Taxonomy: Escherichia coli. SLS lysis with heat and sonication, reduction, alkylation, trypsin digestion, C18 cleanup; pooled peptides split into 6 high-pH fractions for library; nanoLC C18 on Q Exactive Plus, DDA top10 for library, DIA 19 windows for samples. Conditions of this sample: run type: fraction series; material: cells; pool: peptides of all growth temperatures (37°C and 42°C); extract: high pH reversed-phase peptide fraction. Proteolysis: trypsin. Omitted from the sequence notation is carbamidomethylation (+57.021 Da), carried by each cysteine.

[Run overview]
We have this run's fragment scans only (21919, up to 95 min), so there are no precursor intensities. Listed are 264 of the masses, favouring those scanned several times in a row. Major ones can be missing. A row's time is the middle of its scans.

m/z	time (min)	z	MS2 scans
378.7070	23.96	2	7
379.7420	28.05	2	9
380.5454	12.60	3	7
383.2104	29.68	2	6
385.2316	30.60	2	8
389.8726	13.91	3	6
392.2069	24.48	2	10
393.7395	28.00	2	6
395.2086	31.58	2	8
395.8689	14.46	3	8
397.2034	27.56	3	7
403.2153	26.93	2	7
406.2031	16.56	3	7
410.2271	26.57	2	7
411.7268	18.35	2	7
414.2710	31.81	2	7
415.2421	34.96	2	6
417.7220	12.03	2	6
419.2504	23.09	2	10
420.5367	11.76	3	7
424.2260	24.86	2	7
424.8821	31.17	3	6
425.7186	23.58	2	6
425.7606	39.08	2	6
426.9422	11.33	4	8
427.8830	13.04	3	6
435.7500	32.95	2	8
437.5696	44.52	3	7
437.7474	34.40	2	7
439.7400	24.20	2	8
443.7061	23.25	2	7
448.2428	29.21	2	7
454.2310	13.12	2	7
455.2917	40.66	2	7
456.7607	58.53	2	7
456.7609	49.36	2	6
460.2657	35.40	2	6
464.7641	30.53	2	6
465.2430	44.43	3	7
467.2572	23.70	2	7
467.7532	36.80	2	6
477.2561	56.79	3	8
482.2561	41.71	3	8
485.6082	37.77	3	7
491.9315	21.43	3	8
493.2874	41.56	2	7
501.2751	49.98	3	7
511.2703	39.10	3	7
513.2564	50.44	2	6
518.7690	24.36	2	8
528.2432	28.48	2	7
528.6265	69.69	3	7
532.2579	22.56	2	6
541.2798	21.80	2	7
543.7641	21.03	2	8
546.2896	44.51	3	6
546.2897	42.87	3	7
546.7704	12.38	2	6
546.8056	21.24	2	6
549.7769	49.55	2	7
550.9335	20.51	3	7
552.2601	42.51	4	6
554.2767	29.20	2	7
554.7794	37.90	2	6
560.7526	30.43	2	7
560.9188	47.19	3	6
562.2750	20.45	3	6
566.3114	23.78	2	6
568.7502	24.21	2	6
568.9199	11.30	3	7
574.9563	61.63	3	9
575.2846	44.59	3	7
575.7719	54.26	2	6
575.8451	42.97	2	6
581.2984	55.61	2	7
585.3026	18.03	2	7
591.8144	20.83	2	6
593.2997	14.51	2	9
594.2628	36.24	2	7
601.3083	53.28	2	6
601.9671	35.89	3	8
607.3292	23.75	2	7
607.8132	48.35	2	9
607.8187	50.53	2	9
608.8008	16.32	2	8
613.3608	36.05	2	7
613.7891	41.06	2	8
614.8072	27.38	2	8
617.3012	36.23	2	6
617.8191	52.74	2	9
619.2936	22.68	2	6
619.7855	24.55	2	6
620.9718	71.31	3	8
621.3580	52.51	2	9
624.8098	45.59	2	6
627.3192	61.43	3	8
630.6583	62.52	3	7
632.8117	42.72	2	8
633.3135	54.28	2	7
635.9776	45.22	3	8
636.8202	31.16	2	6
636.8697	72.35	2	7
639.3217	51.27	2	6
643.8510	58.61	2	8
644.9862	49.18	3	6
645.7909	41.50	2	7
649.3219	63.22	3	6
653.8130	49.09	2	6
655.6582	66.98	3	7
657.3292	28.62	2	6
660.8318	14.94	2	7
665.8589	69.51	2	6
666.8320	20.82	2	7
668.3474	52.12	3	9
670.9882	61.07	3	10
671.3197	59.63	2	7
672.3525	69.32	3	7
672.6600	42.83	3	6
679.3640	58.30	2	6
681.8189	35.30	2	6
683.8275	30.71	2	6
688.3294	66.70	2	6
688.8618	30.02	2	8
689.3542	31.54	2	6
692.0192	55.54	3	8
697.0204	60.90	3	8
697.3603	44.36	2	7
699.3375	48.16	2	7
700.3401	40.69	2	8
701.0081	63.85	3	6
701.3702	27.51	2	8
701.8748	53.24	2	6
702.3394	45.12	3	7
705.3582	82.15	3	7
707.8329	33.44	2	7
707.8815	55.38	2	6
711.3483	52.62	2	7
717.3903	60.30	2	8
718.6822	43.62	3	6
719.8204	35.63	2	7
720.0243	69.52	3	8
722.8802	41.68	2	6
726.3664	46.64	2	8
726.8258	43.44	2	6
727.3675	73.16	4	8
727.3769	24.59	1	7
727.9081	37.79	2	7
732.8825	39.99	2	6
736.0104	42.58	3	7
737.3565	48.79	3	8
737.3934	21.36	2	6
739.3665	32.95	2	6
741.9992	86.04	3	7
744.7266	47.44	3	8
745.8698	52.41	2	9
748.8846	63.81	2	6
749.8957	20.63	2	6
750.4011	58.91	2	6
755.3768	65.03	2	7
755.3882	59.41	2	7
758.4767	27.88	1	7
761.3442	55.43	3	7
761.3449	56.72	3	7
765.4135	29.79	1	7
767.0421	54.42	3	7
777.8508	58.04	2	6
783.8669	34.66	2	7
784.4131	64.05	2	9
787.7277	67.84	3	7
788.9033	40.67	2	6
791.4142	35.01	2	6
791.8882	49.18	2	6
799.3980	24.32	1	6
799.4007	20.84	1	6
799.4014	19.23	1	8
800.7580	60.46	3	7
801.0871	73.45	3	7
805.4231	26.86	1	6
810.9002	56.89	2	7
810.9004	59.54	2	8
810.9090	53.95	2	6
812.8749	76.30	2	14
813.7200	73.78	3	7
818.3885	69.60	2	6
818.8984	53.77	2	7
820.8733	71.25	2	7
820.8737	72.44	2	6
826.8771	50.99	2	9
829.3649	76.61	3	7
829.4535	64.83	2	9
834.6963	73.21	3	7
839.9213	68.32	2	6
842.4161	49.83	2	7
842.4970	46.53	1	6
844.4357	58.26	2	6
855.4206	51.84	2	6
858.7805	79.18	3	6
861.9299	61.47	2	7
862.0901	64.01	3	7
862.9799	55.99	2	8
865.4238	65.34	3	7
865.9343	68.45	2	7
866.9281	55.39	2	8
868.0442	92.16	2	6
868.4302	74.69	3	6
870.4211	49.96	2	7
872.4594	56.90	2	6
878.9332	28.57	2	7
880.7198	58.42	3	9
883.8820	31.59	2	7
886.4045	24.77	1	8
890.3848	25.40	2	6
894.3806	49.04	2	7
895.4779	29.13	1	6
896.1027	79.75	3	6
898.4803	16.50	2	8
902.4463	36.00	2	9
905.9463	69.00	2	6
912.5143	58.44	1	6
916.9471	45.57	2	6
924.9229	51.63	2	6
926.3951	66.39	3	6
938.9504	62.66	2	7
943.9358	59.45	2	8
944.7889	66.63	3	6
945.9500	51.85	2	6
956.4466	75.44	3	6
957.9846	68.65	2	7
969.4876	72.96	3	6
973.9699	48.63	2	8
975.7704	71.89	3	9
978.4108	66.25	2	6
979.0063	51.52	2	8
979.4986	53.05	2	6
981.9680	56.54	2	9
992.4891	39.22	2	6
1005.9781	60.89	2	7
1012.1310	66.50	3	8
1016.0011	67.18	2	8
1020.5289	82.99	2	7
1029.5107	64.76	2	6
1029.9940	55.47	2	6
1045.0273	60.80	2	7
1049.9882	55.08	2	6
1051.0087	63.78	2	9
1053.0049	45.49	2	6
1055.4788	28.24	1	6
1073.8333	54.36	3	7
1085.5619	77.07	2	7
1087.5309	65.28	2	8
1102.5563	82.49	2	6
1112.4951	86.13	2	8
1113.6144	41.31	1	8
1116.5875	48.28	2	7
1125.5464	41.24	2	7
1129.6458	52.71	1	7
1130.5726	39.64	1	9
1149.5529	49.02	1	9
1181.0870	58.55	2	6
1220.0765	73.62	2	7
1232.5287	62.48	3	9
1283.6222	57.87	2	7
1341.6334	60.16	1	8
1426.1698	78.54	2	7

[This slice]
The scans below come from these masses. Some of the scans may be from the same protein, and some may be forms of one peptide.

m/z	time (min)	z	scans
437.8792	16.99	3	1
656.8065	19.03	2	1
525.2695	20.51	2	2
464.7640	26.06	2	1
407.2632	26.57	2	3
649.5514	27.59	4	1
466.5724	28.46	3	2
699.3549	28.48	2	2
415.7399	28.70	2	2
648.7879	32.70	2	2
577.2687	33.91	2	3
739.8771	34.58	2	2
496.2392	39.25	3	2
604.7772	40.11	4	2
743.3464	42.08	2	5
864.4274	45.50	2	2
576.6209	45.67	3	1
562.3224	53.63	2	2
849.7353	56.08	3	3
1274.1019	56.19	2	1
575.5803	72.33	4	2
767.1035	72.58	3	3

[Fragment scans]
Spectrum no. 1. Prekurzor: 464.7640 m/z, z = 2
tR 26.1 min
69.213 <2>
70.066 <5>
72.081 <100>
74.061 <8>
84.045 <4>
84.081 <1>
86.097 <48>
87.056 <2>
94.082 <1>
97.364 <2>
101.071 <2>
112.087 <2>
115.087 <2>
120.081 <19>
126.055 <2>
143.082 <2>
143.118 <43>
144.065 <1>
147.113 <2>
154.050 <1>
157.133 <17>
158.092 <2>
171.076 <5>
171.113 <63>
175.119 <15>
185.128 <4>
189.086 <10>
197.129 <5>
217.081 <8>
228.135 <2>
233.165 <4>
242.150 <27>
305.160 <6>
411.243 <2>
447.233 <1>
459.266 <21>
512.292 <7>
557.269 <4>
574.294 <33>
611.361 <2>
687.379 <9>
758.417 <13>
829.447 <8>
Possible sequences: {"VAALN[Deamidated]GLNR": "very strong"}
Labelled peaks: 175.119 y1 | 459.266 y4 | 574.294 y5 | 687.379 y6 | 758.417 y7 | 829.447 y8 | 171.113 b2 | 242.150 b3 | 158.092 y1-17 | 557.269 y5-17 | 143.118 a2 | 115.087 int(AA-28) | 143.082 int(AA) | 157.133 int(AL-28) | 185.128 int(AL) | 228.135 int(LN) | 72.081 V immonium | 86.097 L/I immonium | 87.056 N immonium | 112.087 R-17 immonium

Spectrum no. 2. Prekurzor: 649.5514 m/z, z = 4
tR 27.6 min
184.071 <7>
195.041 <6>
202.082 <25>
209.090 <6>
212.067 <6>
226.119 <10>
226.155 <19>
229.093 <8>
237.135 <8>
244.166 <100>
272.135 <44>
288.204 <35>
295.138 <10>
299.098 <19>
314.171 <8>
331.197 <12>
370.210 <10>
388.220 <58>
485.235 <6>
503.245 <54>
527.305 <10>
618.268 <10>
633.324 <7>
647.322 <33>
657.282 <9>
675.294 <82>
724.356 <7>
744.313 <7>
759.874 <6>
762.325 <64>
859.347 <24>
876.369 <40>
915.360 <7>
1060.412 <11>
Possible sequences: unassigned

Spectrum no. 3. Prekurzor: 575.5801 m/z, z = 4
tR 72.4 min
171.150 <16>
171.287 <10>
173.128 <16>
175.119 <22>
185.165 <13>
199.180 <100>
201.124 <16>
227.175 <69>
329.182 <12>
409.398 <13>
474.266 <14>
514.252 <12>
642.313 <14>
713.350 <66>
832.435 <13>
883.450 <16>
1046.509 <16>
Possible sequences: {"ILVTGVASKLSIAYGIAQAMHR": "strong"}
Labelled peaks: 175.119 y1 | 514.252 y4 | 642.313 y5 | 713.350 y6 | 883.450 y8 | 1046.509 y9 | 227.175 b2 | 199.180 a2 | 173.128 int(VT-28) | 201.124 int(VT) | 329.182 int(TGVA)

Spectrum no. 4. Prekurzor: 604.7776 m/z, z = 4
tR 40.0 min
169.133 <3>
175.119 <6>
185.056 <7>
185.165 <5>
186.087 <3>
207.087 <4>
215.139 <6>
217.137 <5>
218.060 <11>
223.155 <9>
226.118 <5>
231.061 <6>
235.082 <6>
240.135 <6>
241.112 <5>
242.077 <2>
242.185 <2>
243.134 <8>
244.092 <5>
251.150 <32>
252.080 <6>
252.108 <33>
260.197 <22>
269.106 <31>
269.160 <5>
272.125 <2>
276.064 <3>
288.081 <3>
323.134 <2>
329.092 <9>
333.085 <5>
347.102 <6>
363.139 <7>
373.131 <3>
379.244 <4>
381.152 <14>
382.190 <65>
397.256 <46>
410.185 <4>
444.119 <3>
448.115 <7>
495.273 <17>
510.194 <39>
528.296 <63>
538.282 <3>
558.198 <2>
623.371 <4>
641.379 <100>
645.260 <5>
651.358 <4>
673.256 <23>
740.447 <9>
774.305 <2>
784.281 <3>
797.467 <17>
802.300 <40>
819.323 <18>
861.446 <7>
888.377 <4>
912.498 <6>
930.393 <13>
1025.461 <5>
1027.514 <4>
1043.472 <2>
Possible sequences: {"HNEEYEKIEGCDDGVIMHLK": "very strong"}
Labelled peaks: 260.197 y2 | 397.256 y3 | 528.296 y4 | 641.379 y5 | 740.447 y6 | 797.467 y7 | 912.498 y8 | 1027.514 y9 | 252.108 b2 | 381.152 b3 | 510.194 b4 | 673.256 b5 | 802.300 b6 | 930.393 b7 | 1043.472 b8 | 242.185 y2-18 | 379.244 y3-18 | 235.082 b2-17 | 363.139 b3-18 | 784.281 b6-18 | 1025.461 b8-18 | 645.260 a5 | 774.305 a6 | 215.139 int(IE-28) | 218.060 int(GC) | 223.155 int(HL-28) | 231.061 int(DD) | 241.112 int(MH-28) | 243.134 int(IE) | 244.092 int(NE) | 251.150 int(HL) | 269.106 int(MH) | 272.125 int(DGV) | 276.064 int(CD) | 288.081 int(DDG) | 329.092 int(EGC-18) | 333.085 int(GCD) | 347.102 int(EGC) | 382.190 int(IMH) | 448.115 int(GCDD) | 495.273 int(IMHL)

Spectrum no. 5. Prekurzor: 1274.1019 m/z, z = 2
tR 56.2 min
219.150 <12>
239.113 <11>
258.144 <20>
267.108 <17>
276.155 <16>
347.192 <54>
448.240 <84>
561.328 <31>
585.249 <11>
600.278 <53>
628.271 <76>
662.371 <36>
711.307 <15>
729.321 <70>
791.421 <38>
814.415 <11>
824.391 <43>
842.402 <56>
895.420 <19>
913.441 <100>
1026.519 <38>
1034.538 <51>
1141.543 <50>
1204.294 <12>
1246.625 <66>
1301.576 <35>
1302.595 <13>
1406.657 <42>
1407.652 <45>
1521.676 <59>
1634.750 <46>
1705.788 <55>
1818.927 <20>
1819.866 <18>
Possible sequences: {"FVDEHTLALDCPDGSVETLTAEK": "very strong"}
Labelled peaks: 276.155 y2 | 347.192 y3 | 448.240 y4 | 561.328 y5 | 662.371 y6 | 791.421 y7 | 1034.538 y10 | 1246.625 y12 | 1406.657 y13 | 1521.676 y14 | 1634.750 y15 | 1705.788 y16 | 628.271 b5 | 729.321 b6 | 842.402 b7 | 913.441 b8 | 1026.519 b9 | 1141.543 b10 | 1301.576 b11 | 258.144 y2-18 | 711.307 b6-18 | 824.391 b7-18 | 895.420 b8-18 | 219.150 a2 | 600.278 a5 | 239.113 int(HT) | 267.108 int(EH) | 585.249 int(PDGSVE) | 1407.652 y13 iso1

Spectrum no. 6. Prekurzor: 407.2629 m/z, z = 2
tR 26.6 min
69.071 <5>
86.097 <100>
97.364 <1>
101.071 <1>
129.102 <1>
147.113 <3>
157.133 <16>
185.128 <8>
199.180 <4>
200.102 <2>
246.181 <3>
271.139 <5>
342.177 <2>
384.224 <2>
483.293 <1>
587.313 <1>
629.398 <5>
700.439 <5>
Possible sequences: {"IAAQALVK": "very strong"}
Labelled peaks: 147.113 y1 | 246.181 y2 | 629.398 y6 | 700.439 y7 | 185.128 b2 | 384.224 b4 | 129.102 y1-18 | 157.133 a2 | 200.102 int(AQ) | 271.139 int(AAQ) | 342.177 int(AAQA) | 86.097 L/I immonium | 101.071 Q immonium

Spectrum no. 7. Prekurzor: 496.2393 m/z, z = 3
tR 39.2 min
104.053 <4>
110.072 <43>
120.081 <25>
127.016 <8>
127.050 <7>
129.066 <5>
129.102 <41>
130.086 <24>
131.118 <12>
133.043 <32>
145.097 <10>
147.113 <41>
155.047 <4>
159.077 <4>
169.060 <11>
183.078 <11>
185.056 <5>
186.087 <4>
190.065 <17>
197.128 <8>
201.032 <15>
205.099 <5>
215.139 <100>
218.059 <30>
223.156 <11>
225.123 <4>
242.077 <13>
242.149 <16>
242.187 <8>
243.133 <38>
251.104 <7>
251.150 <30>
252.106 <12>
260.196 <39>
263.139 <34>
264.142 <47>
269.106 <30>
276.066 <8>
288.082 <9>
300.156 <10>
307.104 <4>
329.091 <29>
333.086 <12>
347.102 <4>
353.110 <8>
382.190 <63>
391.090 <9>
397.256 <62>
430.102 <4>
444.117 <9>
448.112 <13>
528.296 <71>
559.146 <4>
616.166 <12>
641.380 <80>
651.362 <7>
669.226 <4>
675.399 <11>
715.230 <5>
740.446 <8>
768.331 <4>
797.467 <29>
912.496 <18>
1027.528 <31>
Compared with scan 4, this peptide measures about 929.39 Da lighter. Shared peaks include that scan's y2, y3, y4, y5, y6, y7, y8 and y9.
Possible sequences: {"IEGCDDGVIMHLK": "very strong"}
Labelled peaks: 147.113 y1 | 260.196 y2 | 397.256 y3 | 528.296 y4 | 641.380 y5 | 740.446 y6 | 797.467 y7 | 912.496 y8 | 1027.528 y9 | 243.133 b2 | 300.156 b3 | 129.102 y1-18 | 130.086 y1-17 | 242.187 y2-18 | 225.123 b2-18 | 215.139 a2 | 190.065 int(GC-28) | 218.059 int(GC) | 223.156 int(HL-28) | 251.150 int(HL) | 269.106 int(MH) | 276.066 int(CD) | 288.082 int(DDG) | 329.091 int(EGC-18) | 333.086 int(GCD) | 347.102 int(EGC) | 382.190 int(IMH) | 391.090 int(CDD) | 448.112 int(GCDD) | 104.053 M immonium | 110.072 H immonium | 133.043 C(cam) immonium

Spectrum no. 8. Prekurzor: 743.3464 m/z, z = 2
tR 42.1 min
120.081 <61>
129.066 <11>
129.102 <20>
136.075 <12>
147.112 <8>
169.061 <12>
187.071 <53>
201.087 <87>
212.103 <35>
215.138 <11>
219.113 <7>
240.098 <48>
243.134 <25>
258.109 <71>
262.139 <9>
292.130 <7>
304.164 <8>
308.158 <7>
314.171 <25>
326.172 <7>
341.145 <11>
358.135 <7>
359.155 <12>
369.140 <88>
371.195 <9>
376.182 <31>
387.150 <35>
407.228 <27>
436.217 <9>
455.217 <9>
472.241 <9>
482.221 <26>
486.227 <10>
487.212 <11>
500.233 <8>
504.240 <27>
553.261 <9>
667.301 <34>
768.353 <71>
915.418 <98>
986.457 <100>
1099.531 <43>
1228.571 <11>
Possible sequences: {"EGAELAFTYQNDK": "very strong"}
Labelled peaks: 147.112 y1 | 262.139 y2 | 376.182 y3 | 504.240 y4 | 667.301 y5 | 768.353 y6 | 915.418 y7 | 986.457 y8 | 1099.531 y9 | 1228.571 y10 | 187.071 b2 | 258.109 b3 | 387.150 b4 | 500.233 b5 | 129.102 y1-18 | 359.155 y3-17 | 486.227 y4-18 | 487.212 y4-17 | 169.061 b2-18 | 240.098 b3-18 | 369.140 b4-18 | 482.221 b5-18 | 553.261 b6-18 | 472.241 a5 | 129.066 int(GA) | 201.087 int(AE) | 215.138 int(EL-28) | 219.113 int(AF) | 243.134 int(EL) | 292.130 int(YQ) | 314.171 int(AEL) | 358.135 int(QND) | 120.081 F immonium | 136.075 Y immonium

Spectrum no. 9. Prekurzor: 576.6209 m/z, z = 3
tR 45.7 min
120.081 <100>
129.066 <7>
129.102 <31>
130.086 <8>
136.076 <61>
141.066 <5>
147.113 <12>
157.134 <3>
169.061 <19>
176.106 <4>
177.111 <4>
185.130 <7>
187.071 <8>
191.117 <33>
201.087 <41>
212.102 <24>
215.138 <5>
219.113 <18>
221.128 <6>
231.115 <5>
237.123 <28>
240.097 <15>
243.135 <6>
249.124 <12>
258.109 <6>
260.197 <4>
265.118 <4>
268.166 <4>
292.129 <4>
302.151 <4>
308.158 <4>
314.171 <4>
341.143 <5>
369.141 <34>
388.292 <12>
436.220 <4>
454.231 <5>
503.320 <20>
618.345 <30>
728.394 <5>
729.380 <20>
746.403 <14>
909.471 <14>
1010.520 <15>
Against scan 8, this peptide measures about 242.16 Da heavier. Recurring here: scan 8's b2, b3 and y1. Shifted by that mass: that scan's y3 to 618.345 (y5 here), y4 to 746.403 (y6 here), y5 to 909.471 (y7 here), y6 to 1010.520 (y8 here).
Possible sequences: {"EGAELAFTYQN[Deamidated]DKLK": "very strong"}
Labelled peaks: 147.113 y1 | 260.197 y2 | 388.292 y3 | 503.320 y4 | 618.345 y5 | 746.403 y6 | 909.471 y7 | 1010.520 y8 | 187.071 b2 | 258.109 b3 | 129.102 y1-18 | 130.086 y1-17 | 728.394 y6-18 | 729.380 y6-17 | 169.061 b2-18 | 240.097 b3-18 | 369.141 b4-18 | 129.066 int(GA) | 157.134 int(LA-28) | 185.130 int(LA) | 191.117 int(AF-28) | 201.087 int(AE) | 215.138 int(EL-28) | 219.113 int(AF) | 221.128 int(FT-28) | 237.123 int(TY-28) | 243.135 int(EL) | 249.124 int(FT) | 265.118 int(TY) | 292.129 int(YQ) | 314.171 int(AEL) | 120.081 F immonium | 136.076 Y immonium

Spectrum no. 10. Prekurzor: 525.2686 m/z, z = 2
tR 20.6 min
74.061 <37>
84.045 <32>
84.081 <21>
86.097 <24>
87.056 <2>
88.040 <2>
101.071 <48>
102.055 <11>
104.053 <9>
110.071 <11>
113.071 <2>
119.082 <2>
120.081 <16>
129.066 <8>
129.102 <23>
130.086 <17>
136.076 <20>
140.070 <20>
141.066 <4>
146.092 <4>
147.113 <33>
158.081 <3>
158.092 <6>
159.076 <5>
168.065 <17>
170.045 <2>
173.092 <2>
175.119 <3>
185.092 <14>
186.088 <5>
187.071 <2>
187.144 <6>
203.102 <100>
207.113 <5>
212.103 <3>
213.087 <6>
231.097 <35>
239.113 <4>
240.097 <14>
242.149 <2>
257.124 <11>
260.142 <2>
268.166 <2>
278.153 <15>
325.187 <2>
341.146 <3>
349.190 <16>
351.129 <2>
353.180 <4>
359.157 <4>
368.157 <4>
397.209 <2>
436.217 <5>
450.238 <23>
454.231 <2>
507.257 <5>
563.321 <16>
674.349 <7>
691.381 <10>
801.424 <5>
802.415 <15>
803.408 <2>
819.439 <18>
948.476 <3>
Possible sequences: {"TEQQLTAMK": "very strong"}
Labelled peaks: 147.113 y1 | 278.153 y2 | 349.190 y3 | 450.238 y4 | 563.321 y5 | 691.381 y6 | 819.439 y7 | 948.476 y8 | 231.097 b2 | 359.157 b3 | 129.102 y1-18 | 130.086 y1-17 | 260.142 y2-18 | 674.349 y6-17 | 801.424 y7-18 | 802.415 y7-17 | 213.087 b2-18 | 341.146 b3-18 | 74.061 a1 | 203.102 a2 | 173.092 int(TA) | 242.149 int(QL) | 257.124 int(QQ) | 84.045 E-18 immonium | 84.081 K-17 immonium | 86.097 L/I immonium | 101.071 Q immonium | 102.055 E immonium | 104.053 M immonium

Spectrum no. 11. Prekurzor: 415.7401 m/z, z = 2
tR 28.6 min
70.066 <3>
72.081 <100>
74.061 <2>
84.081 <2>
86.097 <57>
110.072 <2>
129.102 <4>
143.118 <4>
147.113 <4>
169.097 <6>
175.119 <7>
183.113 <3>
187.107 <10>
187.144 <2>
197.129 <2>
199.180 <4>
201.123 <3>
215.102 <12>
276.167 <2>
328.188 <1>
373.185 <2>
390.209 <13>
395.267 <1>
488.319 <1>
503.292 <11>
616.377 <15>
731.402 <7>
Possible sequences: {"VDLINTR": "very strong"}
Labelled peaks: 175.119 y1 | 276.167 y2 | 390.209 y3 | 503.292 y4 | 616.377 y5 | 731.402 y6 | 215.102 b2 | 328.188 b3 | 373.185 y3-17 | 187.107 a2 | 72.081 V immonium | 74.061 T immonium | 86.097 L/I immonium

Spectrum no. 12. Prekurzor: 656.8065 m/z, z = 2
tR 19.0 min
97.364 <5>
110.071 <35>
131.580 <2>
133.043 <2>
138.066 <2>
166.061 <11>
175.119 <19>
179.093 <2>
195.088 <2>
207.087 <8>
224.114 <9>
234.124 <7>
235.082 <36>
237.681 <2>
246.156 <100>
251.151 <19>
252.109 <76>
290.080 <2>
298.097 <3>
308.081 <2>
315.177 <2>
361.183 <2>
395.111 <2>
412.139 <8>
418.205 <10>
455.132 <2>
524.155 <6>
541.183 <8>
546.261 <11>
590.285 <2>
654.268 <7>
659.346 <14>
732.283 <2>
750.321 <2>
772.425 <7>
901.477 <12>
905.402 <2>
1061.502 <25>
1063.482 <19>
Possible sequences: {"NHCEILQGN[Deamidated]AR": "very strong"}
Labelled peaks: 175.119 y1 | 246.156 y2 | 361.183 y3 | 418.205 y4 | 546.261 y5 | 659.346 y6 | 772.425 y7 | 901.477 y8 | 1061.502 y9 | 252.109 b2 | 412.139 b3 | 541.183 b4 | 654.268 b5 | 235.082 b2-17 | 395.111 b3-17 | 524.155 b4-17 | 750.321 b6-17 | 224.114 a2 | 290.080 int(CE) | 298.097 int(HC) | 110.071 H immonium | 133.043 C(cam) immonium

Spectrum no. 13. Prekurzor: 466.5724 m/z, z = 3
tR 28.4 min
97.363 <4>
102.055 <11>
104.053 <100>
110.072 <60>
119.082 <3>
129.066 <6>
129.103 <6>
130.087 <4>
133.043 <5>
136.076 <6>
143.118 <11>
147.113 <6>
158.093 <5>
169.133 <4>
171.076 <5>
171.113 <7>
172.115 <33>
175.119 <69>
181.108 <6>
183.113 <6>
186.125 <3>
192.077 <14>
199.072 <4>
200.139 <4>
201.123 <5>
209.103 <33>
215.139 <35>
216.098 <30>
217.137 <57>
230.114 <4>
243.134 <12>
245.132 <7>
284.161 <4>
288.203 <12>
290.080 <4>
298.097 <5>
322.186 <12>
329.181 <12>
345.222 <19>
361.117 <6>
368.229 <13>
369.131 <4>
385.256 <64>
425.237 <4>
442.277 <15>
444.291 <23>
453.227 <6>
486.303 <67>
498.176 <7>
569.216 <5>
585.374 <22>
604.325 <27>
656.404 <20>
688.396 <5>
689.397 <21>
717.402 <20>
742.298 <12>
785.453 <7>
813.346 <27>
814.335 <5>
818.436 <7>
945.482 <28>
Possible sequences: {"MLAHCEAVTPIR": "very strong"}
Labelled peaks: 175.119 y1 | 288.203 y2 | 385.256 y3 | 486.303 y4 | 585.374 y5 | 656.404 y6 | 785.453 y7 | 945.482 y8 | 245.132 b2 | 453.227 b4 | 742.298 b6 | 813.346 b7 | 158.093 y1-17 | 368.229 y3-17 | 217.137 a2 | 143.118 int(AV-28) | 171.113 int(AV) | 181.108 int(AH-28) | 183.113 int(VT-18) | 201.123 int(VT) | 209.103 int(AH) | 290.080 int(CE) | 298.097 int(HC) | 322.186 int(LAH) | 361.117 int(CEA) | 369.131 int(AHC) | 498.176 int(AHCE) | 102.055 E immonium | 104.053 M immonium | 110.072 H immonium | 133.043 C(cam) immonium

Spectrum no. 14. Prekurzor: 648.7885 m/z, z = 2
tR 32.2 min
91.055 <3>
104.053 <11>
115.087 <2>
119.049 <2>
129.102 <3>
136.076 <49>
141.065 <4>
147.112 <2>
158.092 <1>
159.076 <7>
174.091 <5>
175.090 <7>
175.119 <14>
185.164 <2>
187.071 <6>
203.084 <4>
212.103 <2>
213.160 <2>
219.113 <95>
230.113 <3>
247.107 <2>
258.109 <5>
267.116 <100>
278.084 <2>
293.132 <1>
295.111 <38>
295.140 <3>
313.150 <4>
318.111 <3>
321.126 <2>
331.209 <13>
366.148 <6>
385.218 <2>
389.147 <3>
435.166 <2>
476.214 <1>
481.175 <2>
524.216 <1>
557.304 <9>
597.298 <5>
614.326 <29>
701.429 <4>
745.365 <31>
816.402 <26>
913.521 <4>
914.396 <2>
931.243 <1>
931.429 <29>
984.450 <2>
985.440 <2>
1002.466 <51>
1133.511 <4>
Possible sequences: {"YMAN[Deamidated]AMGPEGVR": "very strong"}
Labelled peaks: 175.119 y1 | 331.209 y3 | 557.304 y5 | 614.326 y6 | 745.365 y7 | 816.402 y8 | 931.429 y9 | 1002.466 y10 | 1133.511 y11 | 295.111 b2 | 366.148 b3 | 481.175 b4 | 158.092 y1-17 | 597.298 y6-17 | 914.396 y9-17 | 984.450 y10-18 | 985.440 y10-17 | 267.116 a2 | 159.076 int(AN[Deamidated]-28) | 175.090 int(MA-28) | 187.071 int(AN[Deamidated]) | 203.084 int(MA) | 258.109 int(AN[Deamidated]A) | 318.111 int(MAN[Deamidated]) | 389.147 int(MAN[Deamidated]A) | 104.053 M immonium | 136.076 Y immonium

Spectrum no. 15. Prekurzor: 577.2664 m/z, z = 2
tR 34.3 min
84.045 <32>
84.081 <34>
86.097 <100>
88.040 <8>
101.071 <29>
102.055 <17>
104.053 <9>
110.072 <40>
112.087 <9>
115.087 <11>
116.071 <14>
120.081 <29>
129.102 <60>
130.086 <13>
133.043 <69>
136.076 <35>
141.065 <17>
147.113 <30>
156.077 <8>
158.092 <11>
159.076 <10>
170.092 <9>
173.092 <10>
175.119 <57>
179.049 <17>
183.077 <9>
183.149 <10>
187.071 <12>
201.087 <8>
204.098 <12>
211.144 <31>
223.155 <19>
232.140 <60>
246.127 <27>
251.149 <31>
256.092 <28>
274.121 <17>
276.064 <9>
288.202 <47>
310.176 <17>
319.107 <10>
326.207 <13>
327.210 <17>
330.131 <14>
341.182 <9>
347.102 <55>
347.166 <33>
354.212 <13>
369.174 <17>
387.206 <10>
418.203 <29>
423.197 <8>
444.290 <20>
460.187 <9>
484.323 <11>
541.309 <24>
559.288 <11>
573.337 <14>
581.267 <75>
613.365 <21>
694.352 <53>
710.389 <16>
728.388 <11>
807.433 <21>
Possible sequences: {"ADCLLYAN[Deamidated]GR": "very strong"}
Labelled peaks: 175.119 y1 | 232.140 y2 | 347.166 y3 | 418.203 y4 | 581.267 y5 | 694.352 y6 | 807.433 y7 | 187.071 b2 | 347.102 b3 | 460.187 b4 | 158.092 y1-17 | 159.076 a2 | 319.107 a3 | 387.206 int(CLL) | 86.097 L/I immonium | 88.040 D immonium | 112.087 R-17 immonium | 133.043 C(cam) immonium | 136.076 Y immonium

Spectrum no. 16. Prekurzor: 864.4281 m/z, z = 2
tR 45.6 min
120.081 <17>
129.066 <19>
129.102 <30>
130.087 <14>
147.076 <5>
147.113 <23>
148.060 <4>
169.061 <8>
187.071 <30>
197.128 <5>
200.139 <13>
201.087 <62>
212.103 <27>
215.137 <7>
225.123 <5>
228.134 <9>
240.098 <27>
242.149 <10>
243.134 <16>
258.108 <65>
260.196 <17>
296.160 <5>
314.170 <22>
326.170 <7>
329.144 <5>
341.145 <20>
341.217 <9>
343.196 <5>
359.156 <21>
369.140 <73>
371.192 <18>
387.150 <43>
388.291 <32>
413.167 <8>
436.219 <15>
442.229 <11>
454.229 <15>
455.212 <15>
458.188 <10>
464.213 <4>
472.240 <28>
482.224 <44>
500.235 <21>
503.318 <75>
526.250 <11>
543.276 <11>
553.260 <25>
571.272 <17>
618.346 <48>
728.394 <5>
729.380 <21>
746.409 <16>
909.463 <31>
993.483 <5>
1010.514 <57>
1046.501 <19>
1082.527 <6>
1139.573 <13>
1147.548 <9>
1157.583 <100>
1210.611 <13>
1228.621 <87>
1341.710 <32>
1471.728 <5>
The same neutral mass as scan 9, in a different charge state and at about the same time. The peaks in common include scan 9's y1, y2, y3, y4, y5, y6, y7 and y8.
Possible sequences: {"EGAELAFTYQN[Deamidated]DKLK": "very strong"}
Labelled peaks: 147.113 y1 | 260.196 y2 | 388.291 y3 | 503.318 y4 | 618.346 y5 | 746.409 y6 | 909.463 y7 | 1010.514 y8 | 1157.583 y9 | 1228.621 y10 | 1341.710 y11 | 187.071 b2 | 258.108 b3 | 387.150 b4 | 500.235 b5 | 571.272 b6 | 129.102 y1-18 | 130.087 y1-17 | 728.394 y6-18 | 729.380 y6-17 | 993.483 y8-17 | 1139.573 y9-18 | 1210.611 y10-18 | 169.061 b2-18 | 240.098 b3-18 | 369.140 b4-18 | 482.224 b5-18 | 553.260 b6-18 | 359.156 a4 | 472.240 a5 | 543.276 a6 | 129.066 int(GA) | 201.087 int(AE) | 215.137 int(EL-28) | 225.123 int(EL-18) | 243.134 int(EL) | 296.160 int(AEL-18) | 314.170 int(AEL) | 371.192 int(GAEL) | 120.081 F immonium

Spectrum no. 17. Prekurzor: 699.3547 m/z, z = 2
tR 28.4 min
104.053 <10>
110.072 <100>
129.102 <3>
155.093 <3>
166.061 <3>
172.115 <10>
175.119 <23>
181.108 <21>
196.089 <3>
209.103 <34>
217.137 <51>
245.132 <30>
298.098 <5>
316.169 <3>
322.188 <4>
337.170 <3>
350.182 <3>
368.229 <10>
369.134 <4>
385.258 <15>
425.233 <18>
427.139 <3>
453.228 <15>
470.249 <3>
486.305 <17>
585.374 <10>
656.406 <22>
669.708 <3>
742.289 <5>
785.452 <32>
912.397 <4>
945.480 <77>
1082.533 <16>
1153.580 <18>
Same neutral mass as scan 13, at another charge and at about the same time. Recurring here: that scan's b6, y1, y3, y4, y5, y6, y7 and y8.
Possible sequences: {"MLAHCEAVTPIR": "very strong"}
Labelled peaks: 175.119 y1 | 385.258 y3 | 486.305 y4 | 585.374 y5 | 656.406 y6 | 785.452 y7 | 945.480 y8 | 1082.533 y9 | 1153.580 y10 | 245.132 b2 | 316.169 b3 | 453.228 b4 | 742.289 b6 | 912.397 b8 | 368.229 y3-17 | 217.137 a2 | 425.233 a4 | 181.108 int(AH-28) | 209.103 int(AH) | 298.098 int(HC) | 322.188 int(LAH) | 369.134 int(AHC) | 427.139 int(HCE) | 104.053 M immonium | 110.072 H immonium

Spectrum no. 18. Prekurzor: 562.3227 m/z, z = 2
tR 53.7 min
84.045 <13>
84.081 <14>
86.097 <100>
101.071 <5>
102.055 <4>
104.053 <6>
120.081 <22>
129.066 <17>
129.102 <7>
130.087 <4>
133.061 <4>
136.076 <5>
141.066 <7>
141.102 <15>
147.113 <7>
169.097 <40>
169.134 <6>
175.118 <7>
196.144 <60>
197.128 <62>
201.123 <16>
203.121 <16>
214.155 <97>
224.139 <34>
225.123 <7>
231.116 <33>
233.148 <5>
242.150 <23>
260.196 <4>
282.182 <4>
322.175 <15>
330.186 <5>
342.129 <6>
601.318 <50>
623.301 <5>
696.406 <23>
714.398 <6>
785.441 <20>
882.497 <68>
Possible sequences: {"QLPALPDELK": "very strong"}
Labelled peaks: 147.113 y1 | 260.196 y2 | 601.318 y5 | 714.398 y6 | 785.441 y7 | 882.497 y8 | 242.150 b2 | 129.102 y1-18 | 130.087 y1-17 | 224.139 b2-18 | 225.123 b2-17 | 322.175 b3-17 | 101.071 a1 | 214.155 a2 | 141.102 int(PA-28) | 169.097 int(PA) | 282.182 int(LPA) | 342.129 int(PDE) | 623.301 int(PALPDE) | 84.045 E-18 immonium | 84.081 K-17 immonium | 86.097 L/I immonium | 102.055 E immonium

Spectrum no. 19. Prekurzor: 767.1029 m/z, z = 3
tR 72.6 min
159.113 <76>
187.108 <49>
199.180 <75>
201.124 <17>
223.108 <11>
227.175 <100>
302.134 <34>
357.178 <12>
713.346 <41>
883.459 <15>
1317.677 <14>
The same neutral mass as scan 3, in a different charge state and at about the same time. The peaks in common include scan 3's b2, y6 and y8.
Possible sequences: {"ILVTGVASKLSIAYGIAQAMHR": "weak"}
Labelled peaks: 713.346 y6 | 357.178 y6^2 | 883.459 y8 | 1317.677 y12 | 227.175 b2 | 199.180 a2 | 201.124 int(VT)

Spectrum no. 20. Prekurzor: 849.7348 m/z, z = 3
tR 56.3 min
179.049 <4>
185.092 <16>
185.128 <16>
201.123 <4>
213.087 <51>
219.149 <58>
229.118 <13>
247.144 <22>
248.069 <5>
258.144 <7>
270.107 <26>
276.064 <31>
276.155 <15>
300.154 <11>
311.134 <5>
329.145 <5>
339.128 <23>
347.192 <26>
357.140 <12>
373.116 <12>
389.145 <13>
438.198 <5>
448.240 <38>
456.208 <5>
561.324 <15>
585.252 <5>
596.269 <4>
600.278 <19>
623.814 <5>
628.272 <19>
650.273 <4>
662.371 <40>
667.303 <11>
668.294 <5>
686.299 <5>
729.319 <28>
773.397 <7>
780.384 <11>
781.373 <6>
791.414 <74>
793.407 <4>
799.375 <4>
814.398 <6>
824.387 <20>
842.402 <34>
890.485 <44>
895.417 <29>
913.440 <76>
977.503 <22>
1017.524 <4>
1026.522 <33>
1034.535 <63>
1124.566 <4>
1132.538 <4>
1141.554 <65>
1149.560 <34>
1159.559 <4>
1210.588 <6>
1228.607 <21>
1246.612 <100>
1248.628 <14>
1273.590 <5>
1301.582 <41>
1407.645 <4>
The same neutral mass as scan 5, at another charge and at about the same time. Recurring here: scan 5's y2, y3, y4, y5, y6, y7, y10 and y12.
Possible sequences: {"FVDEHTLALDCPDGSVETLTAEK": "very strong"}
Labelled peaks: 276.155 y2 | 347.192 y3 | 448.240 y4 | 561.324 y5 | 662.371 y6 | 791.414 y7 | 890.485 y8 | 1034.535 y10 | 1149.560 y11 | 1246.612 y12 | 623.814 y12^2 | 247.144 b2 | 628.272 b5 | 729.319 b6 | 842.402 b7 | 913.440 b8 | 1026.522 b9 | 1141.554 b10 | 1301.582 b11 | 258.144 y2-18 | 773.397 y7-18 | 1132.538 y11-17 | 1228.607 y12-18 | 824.387 b7-18 | 219.149 a2 | 600.278 a5 | 1273.590 a11 | 185.092 int(PD-28) | 185.128 int(LA) | 201.123 int(LD-28) | 213.087 int(PD) | 229.118 int(LD) | 248.069 int(DC-28) | 270.107 int(PDG) | 276.064 int(DC) | 300.154 int(ALD) | 357.140 int(PDGS) | 373.116 int(DCP) | 389.145 int(LDC) | 456.208 int(PDGSV) | 585.252 int(PDGSVE)

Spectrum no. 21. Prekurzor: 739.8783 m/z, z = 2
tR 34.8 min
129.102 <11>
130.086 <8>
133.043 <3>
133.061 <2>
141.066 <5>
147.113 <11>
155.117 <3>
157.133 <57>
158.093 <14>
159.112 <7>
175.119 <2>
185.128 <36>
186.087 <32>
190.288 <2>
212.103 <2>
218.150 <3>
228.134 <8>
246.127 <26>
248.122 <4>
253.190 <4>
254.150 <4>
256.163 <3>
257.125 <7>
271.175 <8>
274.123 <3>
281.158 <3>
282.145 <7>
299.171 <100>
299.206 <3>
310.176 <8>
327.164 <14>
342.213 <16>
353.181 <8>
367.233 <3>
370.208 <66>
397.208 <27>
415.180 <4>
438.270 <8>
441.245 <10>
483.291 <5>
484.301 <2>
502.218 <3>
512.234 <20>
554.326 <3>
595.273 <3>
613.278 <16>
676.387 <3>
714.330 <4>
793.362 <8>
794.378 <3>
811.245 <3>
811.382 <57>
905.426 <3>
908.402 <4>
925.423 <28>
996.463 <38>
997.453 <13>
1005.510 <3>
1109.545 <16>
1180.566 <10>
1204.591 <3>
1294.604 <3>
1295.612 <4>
Possible sequences: no reliable match
A peptide near this m/z would explain some peaks: AINALANPTTNSYK, charge 2, m/z 739.39; its peaks: 147.113 y1 | 185.128 b2 | 299.171 b3 | 310.176 y2 | 370.208 b4 | 397.208 y3 | 483.291 b5 | 554.326 b6

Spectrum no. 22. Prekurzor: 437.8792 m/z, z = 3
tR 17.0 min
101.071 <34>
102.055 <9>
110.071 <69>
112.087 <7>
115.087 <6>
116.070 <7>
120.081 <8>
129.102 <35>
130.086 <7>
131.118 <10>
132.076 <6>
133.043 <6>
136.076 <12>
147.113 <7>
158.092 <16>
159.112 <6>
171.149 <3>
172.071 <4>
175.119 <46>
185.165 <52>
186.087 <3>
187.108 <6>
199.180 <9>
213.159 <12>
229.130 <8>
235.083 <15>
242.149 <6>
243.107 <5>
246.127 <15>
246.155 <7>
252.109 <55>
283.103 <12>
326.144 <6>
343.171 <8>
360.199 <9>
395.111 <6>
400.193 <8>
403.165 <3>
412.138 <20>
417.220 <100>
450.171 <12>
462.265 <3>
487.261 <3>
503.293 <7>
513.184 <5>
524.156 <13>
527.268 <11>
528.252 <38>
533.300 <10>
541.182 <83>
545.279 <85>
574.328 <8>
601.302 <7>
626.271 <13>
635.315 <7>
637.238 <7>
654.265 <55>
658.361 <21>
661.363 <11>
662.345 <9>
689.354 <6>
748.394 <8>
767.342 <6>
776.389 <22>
Against scan 12, the neutral mass is about 0.98 Da lighter. Recurring here: scan 12's b2, b3, b4, b5, y1 and y2. Moved by the same mass: scan 12's y3 to 360.199, y4 to 417.220, y5 to 545.279, y6 to 658.361.
Possible sequences: {"NHCEILQGNAR": "very strong"}
Labelled peaks: 175.119 y1 | 246.155 y2 | 360.199 y3 | 417.220 y4 | 545.279 y5 | 658.361 y6 | 252.109 b2 | 412.138 b3 | 541.182 b4 | 654.265 b5 | 158.092 y1-17 | 229.130 y2-17 | 343.171 y3-17 | 400.193 y4-17 | 528.252 y5-17 | 235.083 b2-17 | 395.111 b3-17 | 524.156 b4-17 | 637.238 b5-17 | 513.184 a4 | 626.271 a5 | 172.071 int(GN) | 186.087 int(QG) | 242.149 int(LQ) | 243.107 int(GNA) | 403.165 int(CEI) | 101.071 Q immonium | 102.055 E immonium | 110.071 H immonium | 112.087 R-17 immonium | 133.043 C(cam) immonium
Looks chimeric with: LVSTHNEASLSR, charge 3, m/z 438.56; its peaks: 213.159 b2 | 462.265 y4 | 533.300 y5 | 662.345 y6 | 776.389 y7

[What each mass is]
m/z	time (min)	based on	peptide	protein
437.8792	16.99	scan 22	NHCEILQGNAR	sthA
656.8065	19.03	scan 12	NHCEILQGN[Deamidated]AR	sthA
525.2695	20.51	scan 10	TEQQLTAMK	sthA
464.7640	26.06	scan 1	VAALN[Deamidated]GLNR	sthA
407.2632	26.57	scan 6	IAAQALVK	sthA
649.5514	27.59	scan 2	unknown	-
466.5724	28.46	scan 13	MLAHCEAVTPIR	fabI
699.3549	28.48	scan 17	MLAHCEAVTPIR	fabI
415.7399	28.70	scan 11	VDLINTR	sthA
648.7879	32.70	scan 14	YMAN[Deamidated]AMGPEGVR	fabI
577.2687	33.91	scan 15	ADCLLYAN[Deamidated]GR	sthA
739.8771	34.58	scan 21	unknown	-
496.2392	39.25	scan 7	IEGCDDGVIMHLK	sthA
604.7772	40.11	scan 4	HNEEYEKIEGCDDGVIMHLK	sthA
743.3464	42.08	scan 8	EGAELAFTYQNDK	fabI
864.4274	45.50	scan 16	EGAELAFTYQN[Deamidated]DKLK	fabI
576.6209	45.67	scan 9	EGAELAFTYQN[Deamidated]DKLK	fabI
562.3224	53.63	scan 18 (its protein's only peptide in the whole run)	QLPALPDELK	csdE (rests on one peptide)
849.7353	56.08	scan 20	FVDEHTLALDCPDGSVETLTAEK	sthA
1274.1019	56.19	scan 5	FVDEHTLALDCPDGSVETLTAEK	sthA
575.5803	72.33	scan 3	ILVTGVASKLSIAYGIAQAMHR	fabI
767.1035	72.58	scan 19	ILVTGVASKLSIAYGIAQAMHR (uncertain)	fabI, if the peptide is right

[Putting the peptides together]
- Scans 1, 4, 5, 6, 7, 10, 11, 12, 15, 20 and 22: 9 peptides of Soluble pyridine nucleotide transhydrogenase (sthA, P27306). These scans cover residues 108-141, 202-208, 236-255, 262-271, 328-335, 362-370 and 456-464 of its 466 residues.
- Scans 3, 8, 9, 13, 14, 16 and 17: 5 peptides of Enoyl-[acyl-carrier-protein] reductase [NADH] FabI (fabI, P0AEK5). These scans cover residues 9-45, 172-183 and 206-217 of its 262 residues. Scan 19 may belong here too.